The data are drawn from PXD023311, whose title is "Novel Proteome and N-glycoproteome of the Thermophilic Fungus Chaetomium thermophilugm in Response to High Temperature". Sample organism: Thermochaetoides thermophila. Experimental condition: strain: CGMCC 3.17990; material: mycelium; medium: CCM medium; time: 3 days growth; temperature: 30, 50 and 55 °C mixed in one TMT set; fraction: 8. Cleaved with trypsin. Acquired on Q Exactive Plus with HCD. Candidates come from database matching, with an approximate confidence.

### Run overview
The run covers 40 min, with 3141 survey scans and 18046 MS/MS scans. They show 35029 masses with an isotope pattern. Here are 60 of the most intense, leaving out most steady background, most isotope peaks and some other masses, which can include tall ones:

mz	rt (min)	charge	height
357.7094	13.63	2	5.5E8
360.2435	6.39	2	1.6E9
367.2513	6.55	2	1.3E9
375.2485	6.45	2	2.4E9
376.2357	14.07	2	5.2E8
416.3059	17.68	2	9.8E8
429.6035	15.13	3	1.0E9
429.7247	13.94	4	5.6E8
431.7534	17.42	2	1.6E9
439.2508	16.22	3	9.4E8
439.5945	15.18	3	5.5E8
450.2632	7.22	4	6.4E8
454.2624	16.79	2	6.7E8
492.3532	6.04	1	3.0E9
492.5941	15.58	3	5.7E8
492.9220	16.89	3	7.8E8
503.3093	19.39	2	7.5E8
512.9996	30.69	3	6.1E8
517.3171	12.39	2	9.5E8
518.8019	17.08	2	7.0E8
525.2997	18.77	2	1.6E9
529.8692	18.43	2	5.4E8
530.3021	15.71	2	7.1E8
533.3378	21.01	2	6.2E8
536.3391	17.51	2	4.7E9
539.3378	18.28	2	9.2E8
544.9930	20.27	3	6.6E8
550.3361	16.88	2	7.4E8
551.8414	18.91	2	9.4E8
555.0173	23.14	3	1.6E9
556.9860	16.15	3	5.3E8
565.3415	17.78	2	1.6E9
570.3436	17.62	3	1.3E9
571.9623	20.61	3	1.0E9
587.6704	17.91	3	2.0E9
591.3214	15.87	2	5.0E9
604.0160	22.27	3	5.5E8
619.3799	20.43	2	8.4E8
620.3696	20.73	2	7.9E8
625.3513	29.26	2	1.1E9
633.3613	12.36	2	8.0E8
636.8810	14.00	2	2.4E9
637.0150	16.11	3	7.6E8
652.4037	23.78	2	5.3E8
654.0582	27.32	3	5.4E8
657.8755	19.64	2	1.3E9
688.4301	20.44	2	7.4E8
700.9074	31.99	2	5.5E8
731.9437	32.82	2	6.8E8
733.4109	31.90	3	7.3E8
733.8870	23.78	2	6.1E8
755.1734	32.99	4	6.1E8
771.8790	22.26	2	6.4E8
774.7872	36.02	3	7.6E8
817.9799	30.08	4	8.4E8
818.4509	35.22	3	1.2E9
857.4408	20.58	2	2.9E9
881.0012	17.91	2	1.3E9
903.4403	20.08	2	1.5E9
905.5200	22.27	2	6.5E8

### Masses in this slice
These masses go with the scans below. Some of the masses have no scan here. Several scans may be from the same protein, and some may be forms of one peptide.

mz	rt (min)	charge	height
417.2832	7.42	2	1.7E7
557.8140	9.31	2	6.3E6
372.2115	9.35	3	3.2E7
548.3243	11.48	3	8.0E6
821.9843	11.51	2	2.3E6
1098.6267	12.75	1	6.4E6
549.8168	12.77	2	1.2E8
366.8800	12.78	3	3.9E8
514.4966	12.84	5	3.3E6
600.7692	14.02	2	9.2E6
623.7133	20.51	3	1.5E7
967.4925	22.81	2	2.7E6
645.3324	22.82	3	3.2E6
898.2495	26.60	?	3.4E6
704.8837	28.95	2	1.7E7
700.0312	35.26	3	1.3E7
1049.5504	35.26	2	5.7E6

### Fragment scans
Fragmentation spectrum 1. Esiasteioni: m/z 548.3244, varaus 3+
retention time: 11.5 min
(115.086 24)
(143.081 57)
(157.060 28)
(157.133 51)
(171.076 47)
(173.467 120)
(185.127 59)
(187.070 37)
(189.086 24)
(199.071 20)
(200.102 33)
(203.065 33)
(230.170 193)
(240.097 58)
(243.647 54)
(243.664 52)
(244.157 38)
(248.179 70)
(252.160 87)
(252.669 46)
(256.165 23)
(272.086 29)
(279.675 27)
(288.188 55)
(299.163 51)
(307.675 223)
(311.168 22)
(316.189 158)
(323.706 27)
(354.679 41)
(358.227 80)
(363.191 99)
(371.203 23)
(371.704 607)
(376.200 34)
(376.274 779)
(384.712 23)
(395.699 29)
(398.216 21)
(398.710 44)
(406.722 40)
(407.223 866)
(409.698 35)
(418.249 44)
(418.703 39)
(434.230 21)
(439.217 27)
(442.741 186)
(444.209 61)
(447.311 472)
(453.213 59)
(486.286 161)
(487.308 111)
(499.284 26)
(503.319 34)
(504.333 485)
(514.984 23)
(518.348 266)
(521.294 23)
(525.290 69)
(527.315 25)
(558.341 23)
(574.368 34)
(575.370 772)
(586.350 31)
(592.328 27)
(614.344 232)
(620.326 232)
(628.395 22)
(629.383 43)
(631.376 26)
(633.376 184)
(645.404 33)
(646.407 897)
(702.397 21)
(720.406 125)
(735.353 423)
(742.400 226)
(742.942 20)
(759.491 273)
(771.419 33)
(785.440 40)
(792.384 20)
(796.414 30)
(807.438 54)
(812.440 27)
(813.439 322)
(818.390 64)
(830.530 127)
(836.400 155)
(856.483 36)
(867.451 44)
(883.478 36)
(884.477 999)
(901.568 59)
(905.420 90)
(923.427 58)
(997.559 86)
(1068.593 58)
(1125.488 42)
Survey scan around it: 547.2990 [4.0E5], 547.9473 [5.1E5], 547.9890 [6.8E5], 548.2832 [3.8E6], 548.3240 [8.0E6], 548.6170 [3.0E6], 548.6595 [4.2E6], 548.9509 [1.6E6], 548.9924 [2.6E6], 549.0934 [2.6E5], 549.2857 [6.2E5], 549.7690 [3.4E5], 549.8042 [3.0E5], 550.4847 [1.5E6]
Top hit: [TMT6plex]-QQQQAAIAAQK[TMT6plex] [99%]
Source protein: Zinc finger domain-containing protein (CTHT_0058170, G0SCR6, Chaetomium thermophilum)
Labelled peaks:
internal AA-CO 115.086
internal AA 143.081
internal AI-CO 157.133
internal AI 185.127
internal QA 200.102
intact tag 230.170
y2-NH3²⁺ 244.157
y2²⁺ 252.669
internal AAI 256.165
y3-NH3²⁺ 279.675
y3²⁺ 288.188
y4²⁺ 323.706
b1 358.227
y1 376.274
b2 486.286
y2-NH3 487.308
y2 504.333
y3-NH3 558.341
y3 575.370
a3 586.350
b3 614.344
y4-H2O 628.395
y4-NH3 629.383
y4 646.407
b4 742.400
y5 759.491
a5 785.440
b5-NH3 796.414
b5 813.439
y6 830.530
a6 856.483
b6-NH3 867.451
b6 884.477
y7 901.568
b7 997.559
b8 1068.593

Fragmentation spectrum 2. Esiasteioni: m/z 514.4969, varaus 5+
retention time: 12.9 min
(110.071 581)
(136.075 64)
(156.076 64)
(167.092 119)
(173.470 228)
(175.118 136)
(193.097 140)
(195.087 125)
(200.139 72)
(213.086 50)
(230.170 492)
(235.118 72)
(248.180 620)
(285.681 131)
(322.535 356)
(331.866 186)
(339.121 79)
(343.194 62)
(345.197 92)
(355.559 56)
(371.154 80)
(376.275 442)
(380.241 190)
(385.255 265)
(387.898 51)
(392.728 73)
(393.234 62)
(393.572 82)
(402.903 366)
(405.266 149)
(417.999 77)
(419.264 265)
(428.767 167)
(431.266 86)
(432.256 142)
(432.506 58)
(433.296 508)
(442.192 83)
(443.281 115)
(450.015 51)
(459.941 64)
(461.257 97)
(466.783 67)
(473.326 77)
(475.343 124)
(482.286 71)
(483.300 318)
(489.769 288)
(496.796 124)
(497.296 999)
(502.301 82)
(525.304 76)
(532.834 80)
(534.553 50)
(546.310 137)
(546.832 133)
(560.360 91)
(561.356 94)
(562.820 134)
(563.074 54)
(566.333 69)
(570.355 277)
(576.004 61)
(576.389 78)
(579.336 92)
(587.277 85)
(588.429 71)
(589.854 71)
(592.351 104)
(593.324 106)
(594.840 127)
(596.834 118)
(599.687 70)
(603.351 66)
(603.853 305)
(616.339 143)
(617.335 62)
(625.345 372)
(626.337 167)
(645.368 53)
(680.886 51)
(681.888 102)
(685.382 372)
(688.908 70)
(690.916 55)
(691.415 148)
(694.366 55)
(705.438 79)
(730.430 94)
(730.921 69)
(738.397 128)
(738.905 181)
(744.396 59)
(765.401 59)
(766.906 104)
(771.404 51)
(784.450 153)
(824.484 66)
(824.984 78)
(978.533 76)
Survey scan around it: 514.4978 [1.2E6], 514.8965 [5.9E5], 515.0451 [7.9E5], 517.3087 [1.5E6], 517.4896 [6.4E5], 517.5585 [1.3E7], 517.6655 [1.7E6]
Top hit: [TMT6plex]-D[Carbamidomethyl]K[TMT6plex]PHVNIGTIGHVDHGK[TMT6plex] [55%]; else [TMT6plex]-DK[TMT6plex]PH[Carbamidomethyl]VNIGTIGHVDHGK[TMT6plex] [20%]
Too few site-determining ions to place the modification firmly.
Source protein: Elongation factor Tu (CTHT_0065730, G0SGB5, Chaetomium thermophilum), if the peptide is right
Labelled peaks (first sequence):
immonium H 110.071
internal GH-CO 167.092
internal GH 195.087
intact tag 230.170
internal PH 235.118
y3²⁺ 285.681
b4³⁺ 331.866
y4²⁺ 343.194
y1 376.275
b2²⁺ 380.241
y5²⁺ 392.728
b6³⁺ 402.903
b3²⁺ 428.767
y2 433.296
y6²⁺ 461.257
y7²⁺ 489.769
b4²⁺ 497.296
y8²⁺ 546.310
b5²⁺ 546.832
y3 570.355
b6-H2O²⁺ 594.840
y9²⁺ 596.834
b6²⁺ 603.853
y10-H2O²⁺ 616.339
y10²⁺ 625.345
y11²⁺ 681.888
y4 685.382
b8²⁺ 688.908
b9-H2O²⁺ 730.430
b9-NH3²⁺ 730.921
y12²⁺ 738.905
y5 784.450
b11²⁺ 824.484
b11²⁺+i 824.984
y7 978.533

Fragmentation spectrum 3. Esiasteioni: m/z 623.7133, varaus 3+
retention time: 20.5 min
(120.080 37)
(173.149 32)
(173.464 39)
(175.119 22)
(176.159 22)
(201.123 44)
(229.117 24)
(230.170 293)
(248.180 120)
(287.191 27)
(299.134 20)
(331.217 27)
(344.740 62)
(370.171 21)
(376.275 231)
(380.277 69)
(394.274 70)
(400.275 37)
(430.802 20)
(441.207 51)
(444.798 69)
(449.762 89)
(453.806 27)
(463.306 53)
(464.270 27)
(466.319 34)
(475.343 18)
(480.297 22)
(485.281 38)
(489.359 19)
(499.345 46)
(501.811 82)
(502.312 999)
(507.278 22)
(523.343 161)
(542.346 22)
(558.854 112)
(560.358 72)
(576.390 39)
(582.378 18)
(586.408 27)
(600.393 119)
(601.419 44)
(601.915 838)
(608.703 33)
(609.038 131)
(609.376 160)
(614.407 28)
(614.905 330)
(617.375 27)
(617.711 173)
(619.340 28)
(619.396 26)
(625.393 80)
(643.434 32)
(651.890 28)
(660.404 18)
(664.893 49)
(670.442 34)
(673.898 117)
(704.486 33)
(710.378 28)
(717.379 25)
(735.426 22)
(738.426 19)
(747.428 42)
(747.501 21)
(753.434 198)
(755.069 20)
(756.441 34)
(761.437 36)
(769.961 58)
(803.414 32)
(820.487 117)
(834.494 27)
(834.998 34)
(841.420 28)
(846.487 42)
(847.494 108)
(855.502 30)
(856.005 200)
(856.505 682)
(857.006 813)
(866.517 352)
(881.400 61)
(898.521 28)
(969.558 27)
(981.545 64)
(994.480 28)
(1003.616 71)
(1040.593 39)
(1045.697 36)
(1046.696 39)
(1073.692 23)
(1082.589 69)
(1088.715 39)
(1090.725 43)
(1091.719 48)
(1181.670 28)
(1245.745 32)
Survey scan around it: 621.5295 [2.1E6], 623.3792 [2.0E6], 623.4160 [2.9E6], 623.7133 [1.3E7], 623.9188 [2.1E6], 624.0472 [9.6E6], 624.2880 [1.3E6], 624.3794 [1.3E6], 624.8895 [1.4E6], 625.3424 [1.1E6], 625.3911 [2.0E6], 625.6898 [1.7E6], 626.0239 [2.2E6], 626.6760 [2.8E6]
Top hit: [TMT6plex]-TK[TMT6plex]VTDIETFK[TMT6plex] [99%]
Source protein: Elongation factor Tu (CTHT_0065730, G0SGB5, Chaetomium thermophilum)
Labelled peaks:
immonium F 120.080
intact tag 230.170
b1 331.217
b2²⁺ 344.740
y1 376.275
b3²⁺ 394.274
b4²⁺ 444.798
b5²⁺ 502.312
y2 523.343
b6²⁺ 558.854
parent-H2O³⁺ 617.711
b8-H2O²⁺ 664.893
b8²⁺ 673.898
y4-H2O 735.426
b9-H2O²⁺ 738.426
b9²⁺ 747.428
y4 753.434
y9²⁺ 769.961
y5 866.517
y6 981.545
b5 1003.616
y7 1082.589
b7 1245.745

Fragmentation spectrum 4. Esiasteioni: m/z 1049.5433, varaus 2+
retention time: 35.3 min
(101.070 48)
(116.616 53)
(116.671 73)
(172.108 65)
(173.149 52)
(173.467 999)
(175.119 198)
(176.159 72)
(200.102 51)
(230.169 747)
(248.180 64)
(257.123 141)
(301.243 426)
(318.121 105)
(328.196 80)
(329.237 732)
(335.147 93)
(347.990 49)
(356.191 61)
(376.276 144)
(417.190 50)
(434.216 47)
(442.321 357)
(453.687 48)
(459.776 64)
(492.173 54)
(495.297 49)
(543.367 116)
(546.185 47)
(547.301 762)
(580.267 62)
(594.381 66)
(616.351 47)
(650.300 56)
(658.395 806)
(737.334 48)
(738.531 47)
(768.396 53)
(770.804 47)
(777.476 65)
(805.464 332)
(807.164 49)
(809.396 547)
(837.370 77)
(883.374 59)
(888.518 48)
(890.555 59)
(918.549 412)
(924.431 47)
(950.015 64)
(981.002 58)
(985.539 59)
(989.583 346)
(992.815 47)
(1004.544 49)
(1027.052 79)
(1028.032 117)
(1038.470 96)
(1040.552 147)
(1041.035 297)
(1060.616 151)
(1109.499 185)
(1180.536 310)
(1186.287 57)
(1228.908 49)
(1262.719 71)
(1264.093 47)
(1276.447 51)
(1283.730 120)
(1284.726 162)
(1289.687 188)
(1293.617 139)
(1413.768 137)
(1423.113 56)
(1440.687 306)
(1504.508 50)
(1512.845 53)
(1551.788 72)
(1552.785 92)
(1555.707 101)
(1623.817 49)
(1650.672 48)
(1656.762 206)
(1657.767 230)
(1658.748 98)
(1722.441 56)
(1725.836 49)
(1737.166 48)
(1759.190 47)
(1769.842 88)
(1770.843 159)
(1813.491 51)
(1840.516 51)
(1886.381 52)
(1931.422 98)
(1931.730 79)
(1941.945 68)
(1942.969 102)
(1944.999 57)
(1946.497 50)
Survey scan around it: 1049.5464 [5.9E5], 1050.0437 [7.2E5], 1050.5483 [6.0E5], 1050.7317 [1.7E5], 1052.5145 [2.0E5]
Top hit: [TMT6plex]-VITDFLAANDFDLVC[Carbamidomethyl]R [99%]
Source protein: Serine/threonine-protein phosphatase (CTHT_0053250, G0SDW6, Chaetomium thermophilum)
Labelled peaks:
y1 175.119
intact tag 230.169
internal AAN 257.123
a1 301.243
y2-NH3 318.121
b1 329.237
y2 335.147
y3-NH3 417.190
y3 434.216
b2 442.321
internal NDFD 492.173
b3 543.367
y4 547.301
b4 658.395
b5 805.464
y6 809.396
a6 890.555
b6 918.549
y7 924.431
b7 989.583
y8 1038.470
parent-NH3²⁺ 1041.035
b8 1060.616
y9 1109.499
y10 1180.536
b10 1289.687
y11 1293.617
y12 1440.687
b12 1551.788
b12+i 1552.785
y13 1555.707
y14 1656.762
y14+i 1657.767
y15 1769.842
y15+i 1770.843

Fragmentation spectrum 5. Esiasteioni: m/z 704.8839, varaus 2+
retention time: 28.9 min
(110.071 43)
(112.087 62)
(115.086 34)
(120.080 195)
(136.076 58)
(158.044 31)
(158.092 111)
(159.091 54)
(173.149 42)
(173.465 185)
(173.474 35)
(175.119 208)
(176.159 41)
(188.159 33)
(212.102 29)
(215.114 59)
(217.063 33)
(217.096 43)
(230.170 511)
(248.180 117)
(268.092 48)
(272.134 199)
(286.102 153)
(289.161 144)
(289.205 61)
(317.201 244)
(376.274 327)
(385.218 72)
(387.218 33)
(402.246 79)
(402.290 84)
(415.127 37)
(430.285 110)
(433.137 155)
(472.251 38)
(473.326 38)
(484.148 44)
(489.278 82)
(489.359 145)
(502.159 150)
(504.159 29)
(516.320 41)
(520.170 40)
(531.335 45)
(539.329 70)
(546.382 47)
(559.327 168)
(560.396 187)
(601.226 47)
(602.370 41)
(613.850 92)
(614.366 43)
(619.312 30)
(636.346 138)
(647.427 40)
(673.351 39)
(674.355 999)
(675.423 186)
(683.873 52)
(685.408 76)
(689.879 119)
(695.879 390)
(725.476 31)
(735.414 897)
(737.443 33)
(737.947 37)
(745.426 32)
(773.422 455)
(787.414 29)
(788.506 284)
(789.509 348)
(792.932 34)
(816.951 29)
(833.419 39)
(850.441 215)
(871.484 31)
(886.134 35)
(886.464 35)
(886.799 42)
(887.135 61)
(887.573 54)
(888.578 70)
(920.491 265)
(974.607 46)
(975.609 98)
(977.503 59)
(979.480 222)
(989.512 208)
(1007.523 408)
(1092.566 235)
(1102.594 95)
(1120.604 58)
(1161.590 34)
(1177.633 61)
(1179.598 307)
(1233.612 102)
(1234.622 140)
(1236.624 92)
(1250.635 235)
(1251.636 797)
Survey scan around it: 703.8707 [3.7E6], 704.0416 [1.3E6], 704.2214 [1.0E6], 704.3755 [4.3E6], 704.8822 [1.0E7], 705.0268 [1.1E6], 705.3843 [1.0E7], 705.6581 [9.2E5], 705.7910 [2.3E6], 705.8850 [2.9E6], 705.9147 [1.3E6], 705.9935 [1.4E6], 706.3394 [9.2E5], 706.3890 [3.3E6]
Top hit: [TMT6plex]-SIEDVFSIGGR [99%]
Source protein: Elongation factor Tu (CTHT_0065730, G0SGB5, Chaetomium thermophilum)
Labelled peaks:
immonium R-NH3 112.087
immonium F 120.080
y1-NH3 158.092
y1 175.119
y2-NH3 215.114
intact tag 230.170
y3-NH3 272.134
y3 289.161
a1 289.205
b1 317.201
y4-NH3 385.218
y4 402.246
a2 402.290
b2 430.285
y5-NH3 472.251
y5 489.278
a3 531.335
b3 559.327
y6-NH3 619.312
y6 636.346
b4 674.355
parent-H2O²⁺ 695.879
y7 735.414
a5 745.426
b5 773.422
y8-NH3 833.419
y8 850.441
b6 920.491
y9 979.480
b7-H2O 989.512
b7 1007.523
y10 1092.566
b8-H2O 1102.594
b8 1120.604
b9 1177.633

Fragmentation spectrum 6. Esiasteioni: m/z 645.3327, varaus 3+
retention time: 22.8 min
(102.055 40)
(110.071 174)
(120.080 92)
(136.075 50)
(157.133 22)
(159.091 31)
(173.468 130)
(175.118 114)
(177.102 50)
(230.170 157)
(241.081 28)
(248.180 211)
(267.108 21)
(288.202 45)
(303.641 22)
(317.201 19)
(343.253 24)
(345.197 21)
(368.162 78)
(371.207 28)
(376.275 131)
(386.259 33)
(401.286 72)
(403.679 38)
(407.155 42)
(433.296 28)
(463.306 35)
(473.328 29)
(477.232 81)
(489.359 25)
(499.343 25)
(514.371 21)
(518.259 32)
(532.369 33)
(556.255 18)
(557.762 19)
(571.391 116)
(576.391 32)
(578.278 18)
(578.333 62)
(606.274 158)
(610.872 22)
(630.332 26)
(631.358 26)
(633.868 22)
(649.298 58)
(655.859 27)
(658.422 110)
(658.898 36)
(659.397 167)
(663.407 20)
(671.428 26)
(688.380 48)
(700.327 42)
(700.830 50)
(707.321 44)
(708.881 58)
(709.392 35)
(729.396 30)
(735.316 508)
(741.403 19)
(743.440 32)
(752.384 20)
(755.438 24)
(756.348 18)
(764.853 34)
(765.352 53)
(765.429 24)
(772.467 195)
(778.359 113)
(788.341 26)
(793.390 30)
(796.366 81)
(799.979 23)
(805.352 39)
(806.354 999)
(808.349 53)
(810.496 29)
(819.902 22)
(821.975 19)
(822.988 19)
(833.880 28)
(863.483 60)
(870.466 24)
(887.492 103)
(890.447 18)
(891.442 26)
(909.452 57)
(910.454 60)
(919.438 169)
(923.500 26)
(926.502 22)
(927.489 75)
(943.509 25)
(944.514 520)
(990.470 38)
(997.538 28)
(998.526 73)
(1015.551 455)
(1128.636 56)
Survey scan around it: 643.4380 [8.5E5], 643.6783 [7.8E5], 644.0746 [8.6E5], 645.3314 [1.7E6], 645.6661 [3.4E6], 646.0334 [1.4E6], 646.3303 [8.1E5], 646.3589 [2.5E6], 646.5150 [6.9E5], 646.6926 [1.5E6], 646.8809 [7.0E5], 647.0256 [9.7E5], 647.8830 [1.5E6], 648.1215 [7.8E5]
Top hit: [TMT6plex]-SC[Carbamidomethyl]EEAIAGDNSGLLLR [99%]
Source protein: Elongation factor Tu (CTHT_0065730, G0SGB5, Chaetomium thermophilum)
Labelled peaks:
immonium E 102.055
y1 175.118
intact tag 230.170
y2 288.202
b1 317.201
y3 401.286
b2 477.232
y4 514.371
y5 571.391
a3 578.278
b3 606.274
y13-H2O²⁺ 655.859
y6 658.422
a4 707.321
b4 735.316
y7-NH3 755.438
y7 772.467
a5 778.359
b5-H2O 788.341
b5 806.354
y8-NH3 870.466
y8 887.492
a6 891.442
b6 919.438
y9-H2O 926.502
y9-NH3 927.489
y9 944.514
b7 990.470
y10-H2O 997.538
y10-NH3 998.526
y10 1015.551
y11 1128.636

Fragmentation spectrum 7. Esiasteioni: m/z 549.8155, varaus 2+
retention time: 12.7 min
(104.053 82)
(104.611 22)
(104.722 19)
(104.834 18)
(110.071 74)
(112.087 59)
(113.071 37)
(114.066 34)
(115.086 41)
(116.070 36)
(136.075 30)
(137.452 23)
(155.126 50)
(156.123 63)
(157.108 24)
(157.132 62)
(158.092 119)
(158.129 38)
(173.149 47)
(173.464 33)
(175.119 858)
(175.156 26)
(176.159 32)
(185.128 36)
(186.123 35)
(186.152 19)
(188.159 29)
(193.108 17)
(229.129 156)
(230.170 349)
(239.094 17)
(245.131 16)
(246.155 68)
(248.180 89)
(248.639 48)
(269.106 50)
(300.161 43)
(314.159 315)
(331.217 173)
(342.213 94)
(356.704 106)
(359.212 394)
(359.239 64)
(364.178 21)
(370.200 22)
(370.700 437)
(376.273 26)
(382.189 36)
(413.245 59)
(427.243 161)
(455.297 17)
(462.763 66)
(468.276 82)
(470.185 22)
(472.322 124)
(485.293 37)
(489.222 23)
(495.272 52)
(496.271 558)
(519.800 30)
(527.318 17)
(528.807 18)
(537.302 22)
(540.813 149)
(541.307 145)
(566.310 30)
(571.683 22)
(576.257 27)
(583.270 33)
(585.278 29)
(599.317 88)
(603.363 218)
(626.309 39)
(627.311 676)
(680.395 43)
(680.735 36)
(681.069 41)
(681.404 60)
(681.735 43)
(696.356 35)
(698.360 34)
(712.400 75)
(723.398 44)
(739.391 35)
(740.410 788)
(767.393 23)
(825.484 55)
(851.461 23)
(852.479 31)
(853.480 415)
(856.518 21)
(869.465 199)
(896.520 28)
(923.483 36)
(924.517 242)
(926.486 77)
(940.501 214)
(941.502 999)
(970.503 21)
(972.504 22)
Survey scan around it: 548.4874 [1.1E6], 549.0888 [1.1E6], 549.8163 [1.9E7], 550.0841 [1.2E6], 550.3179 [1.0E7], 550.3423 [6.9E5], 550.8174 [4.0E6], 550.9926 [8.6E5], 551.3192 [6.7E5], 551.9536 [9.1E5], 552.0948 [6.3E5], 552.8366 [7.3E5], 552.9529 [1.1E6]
Top hit: [TMT6plex]-EHMLLAR [99%]
Source protein: Elongation factor Tu (CTHT_0065730, G0SGB5, Chaetomium thermophilum)
Labelled peaks:
immonium M 104.053
immonium H 110.071
immonium R-NH3 112.087
y1-H2O 157.108
internal LA-CO 157.132
y1-NH3 158.092
y1 175.119
internal LA 185.128
y2-NH3 229.129
intact tag 230.170
internal ML 245.131
y2 246.155
internal HM 269.106
a1 331.217
y3-NH3 342.213
b1 359.212
y3 359.239
b4²⁺ 370.700
internal HML 382.189
b5²⁺ 427.243
y4-NH3 455.297
b6²⁺ 462.763
a2 468.276
y4 472.322
internal HMLL 495.272
b2 496.271
parent-H2O²⁺ 540.813
parent-NH3²⁺ 541.307
a3 599.317
y5 603.363
b3 627.311
y6-NH3 723.398
a5 825.484
b5 853.480
a6 896.520
b6 924.517

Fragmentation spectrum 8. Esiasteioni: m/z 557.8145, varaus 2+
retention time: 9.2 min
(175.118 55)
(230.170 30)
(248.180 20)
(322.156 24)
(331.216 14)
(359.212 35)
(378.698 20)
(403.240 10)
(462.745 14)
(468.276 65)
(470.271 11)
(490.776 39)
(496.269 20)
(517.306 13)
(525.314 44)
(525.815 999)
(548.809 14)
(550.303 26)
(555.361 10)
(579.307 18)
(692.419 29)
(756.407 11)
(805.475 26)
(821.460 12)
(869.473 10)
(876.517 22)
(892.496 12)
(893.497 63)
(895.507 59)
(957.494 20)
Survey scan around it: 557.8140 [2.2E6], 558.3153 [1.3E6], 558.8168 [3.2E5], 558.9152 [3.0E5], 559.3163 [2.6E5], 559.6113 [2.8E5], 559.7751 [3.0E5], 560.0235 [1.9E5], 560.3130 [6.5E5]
Relative to scan 7, the neutral mass is about 16.00 Da heavier. Recurring here: that scan's b1, b2 and y1. Moved by the same mass, divided by the ion's charge: scan 7's b4²⁺ to 378.698, b5 to 869.473.
Top hit: [TMT6plex]-EHM[Oxidation]LLAR [90%]
Source protein: Elongation factor Tu (CTHT_0065730, G0SGB5, Chaetomium thermophilum)
Labelled peaks:
y1 175.118
intact tag 230.170
a1 331.216
b1 359.212
b4²⁺ 378.698
a2 468.276
b2 496.269
parent-CH4SO²⁺ 525.815
parent-H2O²⁺ 548.809
y5-CH4SO 555.361
b3-CH4SO 579.307
y6-CH4SO 692.419
b5-CH4SO 805.475
b5 869.473

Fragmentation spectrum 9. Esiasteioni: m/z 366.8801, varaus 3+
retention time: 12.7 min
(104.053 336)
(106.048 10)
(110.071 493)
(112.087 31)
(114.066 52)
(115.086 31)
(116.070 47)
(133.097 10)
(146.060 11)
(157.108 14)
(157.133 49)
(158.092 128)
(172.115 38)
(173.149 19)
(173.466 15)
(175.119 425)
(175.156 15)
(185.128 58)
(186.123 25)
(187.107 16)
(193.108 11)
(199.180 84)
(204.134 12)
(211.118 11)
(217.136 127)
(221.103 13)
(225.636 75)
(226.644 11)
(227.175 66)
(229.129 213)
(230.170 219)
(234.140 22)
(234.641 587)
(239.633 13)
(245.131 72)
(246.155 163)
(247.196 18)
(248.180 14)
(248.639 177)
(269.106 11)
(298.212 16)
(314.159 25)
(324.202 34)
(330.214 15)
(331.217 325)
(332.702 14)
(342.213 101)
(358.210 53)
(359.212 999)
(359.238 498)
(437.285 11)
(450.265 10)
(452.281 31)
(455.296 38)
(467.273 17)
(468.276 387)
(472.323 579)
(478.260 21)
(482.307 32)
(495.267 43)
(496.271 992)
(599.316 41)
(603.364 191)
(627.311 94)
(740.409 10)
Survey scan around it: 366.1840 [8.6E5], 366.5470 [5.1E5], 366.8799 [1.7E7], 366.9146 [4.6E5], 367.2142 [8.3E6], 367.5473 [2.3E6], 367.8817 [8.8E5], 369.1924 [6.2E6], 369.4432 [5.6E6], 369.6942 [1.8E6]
Same neutral mass as scan 7, in a different charge state and at about the same time. The peaks in common include that scan's b1, b2, b3, y1, y2, y3, y4 and y5.
Top hit: [TMT6plex]-EHMLLAR [99%]
Source protein: Elongation factor Tu (CTHT_0065730, G0SGB5, Chaetomium thermophilum)
Labelled peaks:
immonium M 104.053
immonium H 110.071
immonium R-NH3 112.087
y1-H2O 157.108
internal LA-CO 157.133
y1-NH3 158.092
y1 175.119
internal LA 185.128
internal LL-CO 199.180
internal ML-CO 217.136
internal LL 227.175
y2-NH3 229.129
intact tag 230.170
b2-H2O²⁺ 239.633
internal ML 245.131
y2 246.155
b2²⁺ 248.639
internal HM 269.106
internal LLA 298.212
b3²⁺ 314.159
a1 331.217
y3-NH3 342.213
b1 359.212
y3 359.238
y4-NH3 455.296
a2 468.276
y4 472.323
b2-H2O 478.260
b2 496.271
a3 599.316
y5 603.364
b3 627.311

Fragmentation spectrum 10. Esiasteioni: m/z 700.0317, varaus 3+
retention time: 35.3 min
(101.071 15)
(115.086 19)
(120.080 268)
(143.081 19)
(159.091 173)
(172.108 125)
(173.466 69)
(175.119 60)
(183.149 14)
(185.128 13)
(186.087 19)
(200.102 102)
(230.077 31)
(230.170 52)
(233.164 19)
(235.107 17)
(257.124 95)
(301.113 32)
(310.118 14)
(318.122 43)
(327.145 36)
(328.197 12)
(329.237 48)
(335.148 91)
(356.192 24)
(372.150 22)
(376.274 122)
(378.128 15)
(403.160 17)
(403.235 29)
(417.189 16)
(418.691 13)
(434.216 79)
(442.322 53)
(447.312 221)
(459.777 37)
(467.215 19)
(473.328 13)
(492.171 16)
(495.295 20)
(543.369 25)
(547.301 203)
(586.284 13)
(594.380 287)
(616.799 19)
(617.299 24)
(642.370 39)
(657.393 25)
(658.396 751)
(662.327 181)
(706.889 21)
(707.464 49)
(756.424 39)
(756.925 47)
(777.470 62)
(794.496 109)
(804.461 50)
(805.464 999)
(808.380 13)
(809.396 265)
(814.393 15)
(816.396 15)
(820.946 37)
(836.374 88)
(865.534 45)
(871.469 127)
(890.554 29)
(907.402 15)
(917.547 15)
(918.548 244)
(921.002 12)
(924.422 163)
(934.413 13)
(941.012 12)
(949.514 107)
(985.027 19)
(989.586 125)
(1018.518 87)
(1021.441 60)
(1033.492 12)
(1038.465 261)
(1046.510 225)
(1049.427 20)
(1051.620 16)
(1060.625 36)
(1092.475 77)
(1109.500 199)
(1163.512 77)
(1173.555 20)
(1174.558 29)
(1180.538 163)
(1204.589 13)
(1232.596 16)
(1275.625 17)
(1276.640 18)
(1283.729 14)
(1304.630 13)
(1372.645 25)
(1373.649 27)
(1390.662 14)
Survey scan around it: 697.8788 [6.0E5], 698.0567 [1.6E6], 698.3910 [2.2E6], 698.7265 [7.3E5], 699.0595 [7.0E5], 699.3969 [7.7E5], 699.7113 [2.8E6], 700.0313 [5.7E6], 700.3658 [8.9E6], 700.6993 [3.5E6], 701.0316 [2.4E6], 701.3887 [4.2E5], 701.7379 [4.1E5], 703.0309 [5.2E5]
The same neutral mass as scan 4, in a different charge state and at about the same time. Recurring here: that scan's y2, y3, y4, y6, y7, y8, y9 and y10.
Top hit: [TMT6plex]-VITDFLAANDFDLVC[Carbamidomethyl]R [99%]
Source protein: Serine/threonine-protein phosphatase (CTHT_0053250, G0SDW6, Chaetomium thermophilum)
Labelled peaks:
internal AA-CO 115.086
immonium F 120.080
internal AA 143.081
y1 175.119
internal LA 185.128
internal AN 186.087
internal ND 230.077
intact tag 230.170
internal AAN 257.124
internal AND 301.113
y2-NH3 318.122
b1 329.237
y2 335.148
internal AAND 372.150
internal DFD 378.128
internal FLAA 403.235
y3-NH3 417.189
y3 434.216
b2 442.322
internal NDFD 492.171
b3 543.369
y4 547.301
b4 658.396
y5 662.327
a5 777.470
b5 805.464
y6 809.396
a6 890.554
y7-NH3 907.402
b6 918.548
y7 924.422
b7 989.586
y8-NH3 1021.441
y8 1038.465
b8 1060.625
y9-NH3 1092.475
y9 1109.500
y10-NH3 1163.512
y10 1180.538

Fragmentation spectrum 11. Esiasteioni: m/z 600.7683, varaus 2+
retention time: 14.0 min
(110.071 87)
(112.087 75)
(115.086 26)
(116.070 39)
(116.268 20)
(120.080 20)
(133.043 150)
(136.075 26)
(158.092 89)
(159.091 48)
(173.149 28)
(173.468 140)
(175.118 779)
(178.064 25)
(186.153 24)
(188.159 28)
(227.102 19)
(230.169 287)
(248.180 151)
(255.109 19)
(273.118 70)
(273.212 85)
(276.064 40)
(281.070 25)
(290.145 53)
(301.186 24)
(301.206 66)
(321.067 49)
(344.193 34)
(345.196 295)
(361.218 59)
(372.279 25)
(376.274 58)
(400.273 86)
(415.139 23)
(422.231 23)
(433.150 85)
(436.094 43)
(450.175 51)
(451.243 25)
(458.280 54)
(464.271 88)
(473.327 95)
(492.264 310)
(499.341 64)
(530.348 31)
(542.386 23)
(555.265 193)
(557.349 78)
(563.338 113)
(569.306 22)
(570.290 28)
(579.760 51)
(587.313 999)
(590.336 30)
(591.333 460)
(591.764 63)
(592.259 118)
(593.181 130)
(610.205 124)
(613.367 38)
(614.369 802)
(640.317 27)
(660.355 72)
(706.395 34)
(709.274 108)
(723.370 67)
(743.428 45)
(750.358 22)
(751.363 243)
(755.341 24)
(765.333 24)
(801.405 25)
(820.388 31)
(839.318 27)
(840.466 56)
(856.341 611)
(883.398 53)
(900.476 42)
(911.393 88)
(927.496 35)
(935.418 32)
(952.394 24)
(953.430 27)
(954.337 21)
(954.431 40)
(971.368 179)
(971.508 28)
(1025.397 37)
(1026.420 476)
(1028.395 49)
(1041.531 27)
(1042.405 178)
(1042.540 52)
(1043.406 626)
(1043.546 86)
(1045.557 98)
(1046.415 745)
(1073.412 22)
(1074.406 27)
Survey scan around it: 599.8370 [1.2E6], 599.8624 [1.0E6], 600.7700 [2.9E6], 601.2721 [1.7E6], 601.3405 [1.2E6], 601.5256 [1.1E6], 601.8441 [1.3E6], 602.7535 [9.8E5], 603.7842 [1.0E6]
Top hit: [TMT6plex]-DFVC[Carbamidomethyl]C[Carbamidomethyl]DR [99%]
Source protein: Zinc finger domain-containing protein (CTHT_0058170, G0SCR6, Chaetomium thermophilum)
Labelled peaks:
immonium R-NH3 112.087
immonium F 120.080
immonium C(cam) 133.043
y1-NH3 158.092
y1 175.118
intact tag 230.169
y2-NH3 273.118
y2 290.145
b1 345.196
y3-NH3 433.150
internal C[Carbamidomethyl]C[Carbamidomethyl]D 436.094
y3 450.175
a2 464.271
b2 492.264
a3 563.338
b3 591.333
parent-H2O²⁺ 591.764
parent-NH3²⁺ 592.259
y4-NH3 593.181
y4 610.205
y5 709.274
a4 723.370
b4 751.363
y6-NH3 839.318
y6 856.341
a5 883.398
b5 911.393
b6 1026.420
Probable second peptide in the scan: [TMT6plex]-AVVDPESVR [z=2] - y3 361.218, b2 400.273, b3 499.341, y5 587.313, b4 614.369, y7 801.405, b6 840.466, y8 900.476, b7 927.496

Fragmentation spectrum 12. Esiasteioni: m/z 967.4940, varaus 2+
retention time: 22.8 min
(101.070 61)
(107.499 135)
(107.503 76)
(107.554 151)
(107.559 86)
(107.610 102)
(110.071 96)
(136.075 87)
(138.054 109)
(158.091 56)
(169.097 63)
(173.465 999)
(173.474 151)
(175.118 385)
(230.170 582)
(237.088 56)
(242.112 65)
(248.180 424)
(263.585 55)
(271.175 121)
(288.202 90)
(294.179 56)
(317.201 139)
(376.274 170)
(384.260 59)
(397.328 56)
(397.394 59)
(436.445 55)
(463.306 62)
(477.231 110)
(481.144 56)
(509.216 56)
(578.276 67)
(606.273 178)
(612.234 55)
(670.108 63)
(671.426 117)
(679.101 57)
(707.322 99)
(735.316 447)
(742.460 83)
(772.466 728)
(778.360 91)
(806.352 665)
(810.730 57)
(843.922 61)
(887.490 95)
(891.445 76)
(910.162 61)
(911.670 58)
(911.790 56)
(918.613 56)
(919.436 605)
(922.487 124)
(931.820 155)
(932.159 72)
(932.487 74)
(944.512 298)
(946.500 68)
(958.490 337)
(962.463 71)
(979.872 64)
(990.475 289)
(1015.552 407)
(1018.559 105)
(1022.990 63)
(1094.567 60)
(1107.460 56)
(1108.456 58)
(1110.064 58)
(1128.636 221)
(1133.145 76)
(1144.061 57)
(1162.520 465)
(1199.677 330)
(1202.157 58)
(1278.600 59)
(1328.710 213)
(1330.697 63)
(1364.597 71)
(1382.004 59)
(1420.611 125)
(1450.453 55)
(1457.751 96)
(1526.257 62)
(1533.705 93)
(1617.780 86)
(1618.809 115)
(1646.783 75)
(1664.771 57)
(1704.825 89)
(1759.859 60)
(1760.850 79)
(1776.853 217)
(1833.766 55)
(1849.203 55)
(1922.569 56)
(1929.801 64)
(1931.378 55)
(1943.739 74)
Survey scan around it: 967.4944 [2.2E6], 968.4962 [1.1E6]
The same neutral mass as scan 6, at another charge and at about the same time. Shared peaks include scan 6's b7, y1, y2, y7, y8, y9, y10 and y11.
Top hit: [TMT6plex]-SC[Carbamidomethyl]EEAIAGDNSGLLLR [99%]
Source protein: Elongation factor Tu (CTHT_0065730, G0SGB5, Chaetomium thermophilum)
Labelled peaks:
y1-NH3 158.091
y1 175.118
intact tag 230.170
y2-NH3 271.175
y2 288.202
b1 317.201
y3-NH3 384.260
b2 477.231
a3 578.276
b3 606.273
a4 707.322
b4 735.316
y7 772.466
a5 778.360
b5 806.352
y8 887.490
a6 891.445
b6 919.436
y9 944.512
parent-H2O²⁺ 958.490
b7 990.475
y10 1015.552
y11 1128.636
b9 1162.520
y12 1199.677
y13 1328.710
b12 1420.611
y14 1457.751
b13 1533.705
y15 1617.780
b14 1646.783
b15 1759.859
b15+i 1760.850

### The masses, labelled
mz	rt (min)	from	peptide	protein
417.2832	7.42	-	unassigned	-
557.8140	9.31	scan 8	[TMT6plex]-EHM[Oxidation]LLAR	Elongation factor Tu (G0SGB5)
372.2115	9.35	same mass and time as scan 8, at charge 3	[TMT6plex]-EHM[Oxidation]LLAR	Elongation factor Tu (G0SGB5)
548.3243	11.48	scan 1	[TMT6plex]-QQQQAAIAAQK[TMT6plex]	Zinc finger domain-containing protein (G0SCR6)
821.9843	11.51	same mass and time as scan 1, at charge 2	[TMT6plex]-QQQQAAIAAQK[TMT6plex]	Zinc finger domain-containing protein (G0SCR6)
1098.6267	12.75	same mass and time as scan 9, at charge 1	[TMT6plex]-EHMLLAR	Elongation factor Tu (G0SGB5)
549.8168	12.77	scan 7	[TMT6plex]-EHMLLAR	Elongation factor Tu (G0SGB5)
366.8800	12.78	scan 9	[TMT6plex]-EHMLLAR	Elongation factor Tu (G0SGB5)
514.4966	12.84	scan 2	[TMT6plex]-D[Carbamidomethyl]K[TMT6plex]PHVNIGTIGHVDHGK[TMT6plex] (uncertain)	Elongation factor Tu (G0SGB5), if the peptide is right
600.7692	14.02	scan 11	[TMT6plex]-DFVC[Carbamidomethyl]C[Carbamidomethyl]DR	Zinc finger domain-containing protein (G0SCR6)
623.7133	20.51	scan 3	[TMT6plex]-TK[TMT6plex]VTDIETFK[TMT6plex]	Elongation factor Tu (G0SGB5)
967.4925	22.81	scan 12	[TMT6plex]-SC[Carbamidomethyl]EEAIAGDNSGLLLR	Elongation factor Tu (G0SGB5)
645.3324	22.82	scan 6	[TMT6plex]-SC[Carbamidomethyl]EEAIAGDNSGLLLR	Elongation factor Tu (G0SGB5)
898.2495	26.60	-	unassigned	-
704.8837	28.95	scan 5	[TMT6plex]-SIEDVFSIGGR	Elongation factor Tu (G0SGB5)
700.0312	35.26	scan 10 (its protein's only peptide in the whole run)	[TMT6plex]-VITDFLAANDFDLVC[Carbamidomethyl]R	Serine/threonine-protein phosphatase (G0SDW6) (rests on one peptide)
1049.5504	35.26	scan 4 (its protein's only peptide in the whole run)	[TMT6plex]-VITDFLAANDFDLVC[Carbamidomethyl]R	Serine/threonine-protein phosphatase (G0SDW6) (rests on one peptide)

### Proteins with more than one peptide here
- Scans 1 and 11: 2 peptides of Zinc finger domain-containing protein (CTHT_0058170, G0SCR6, Chaetomium thermophilum). These scans cover residues 252-258 and 340-350 of its 703 residues.
- Scans 3, 5, 6, 7, 8, 9 and 12: 4 peptides of Elongation factor Tu (CTHT_0065730, G0SGB5, Chaetomium thermophilum). These scans cover residues 160-166, 258-268, 299-308 and 310-325 of its 444 residues. Scan 2 may belong here too.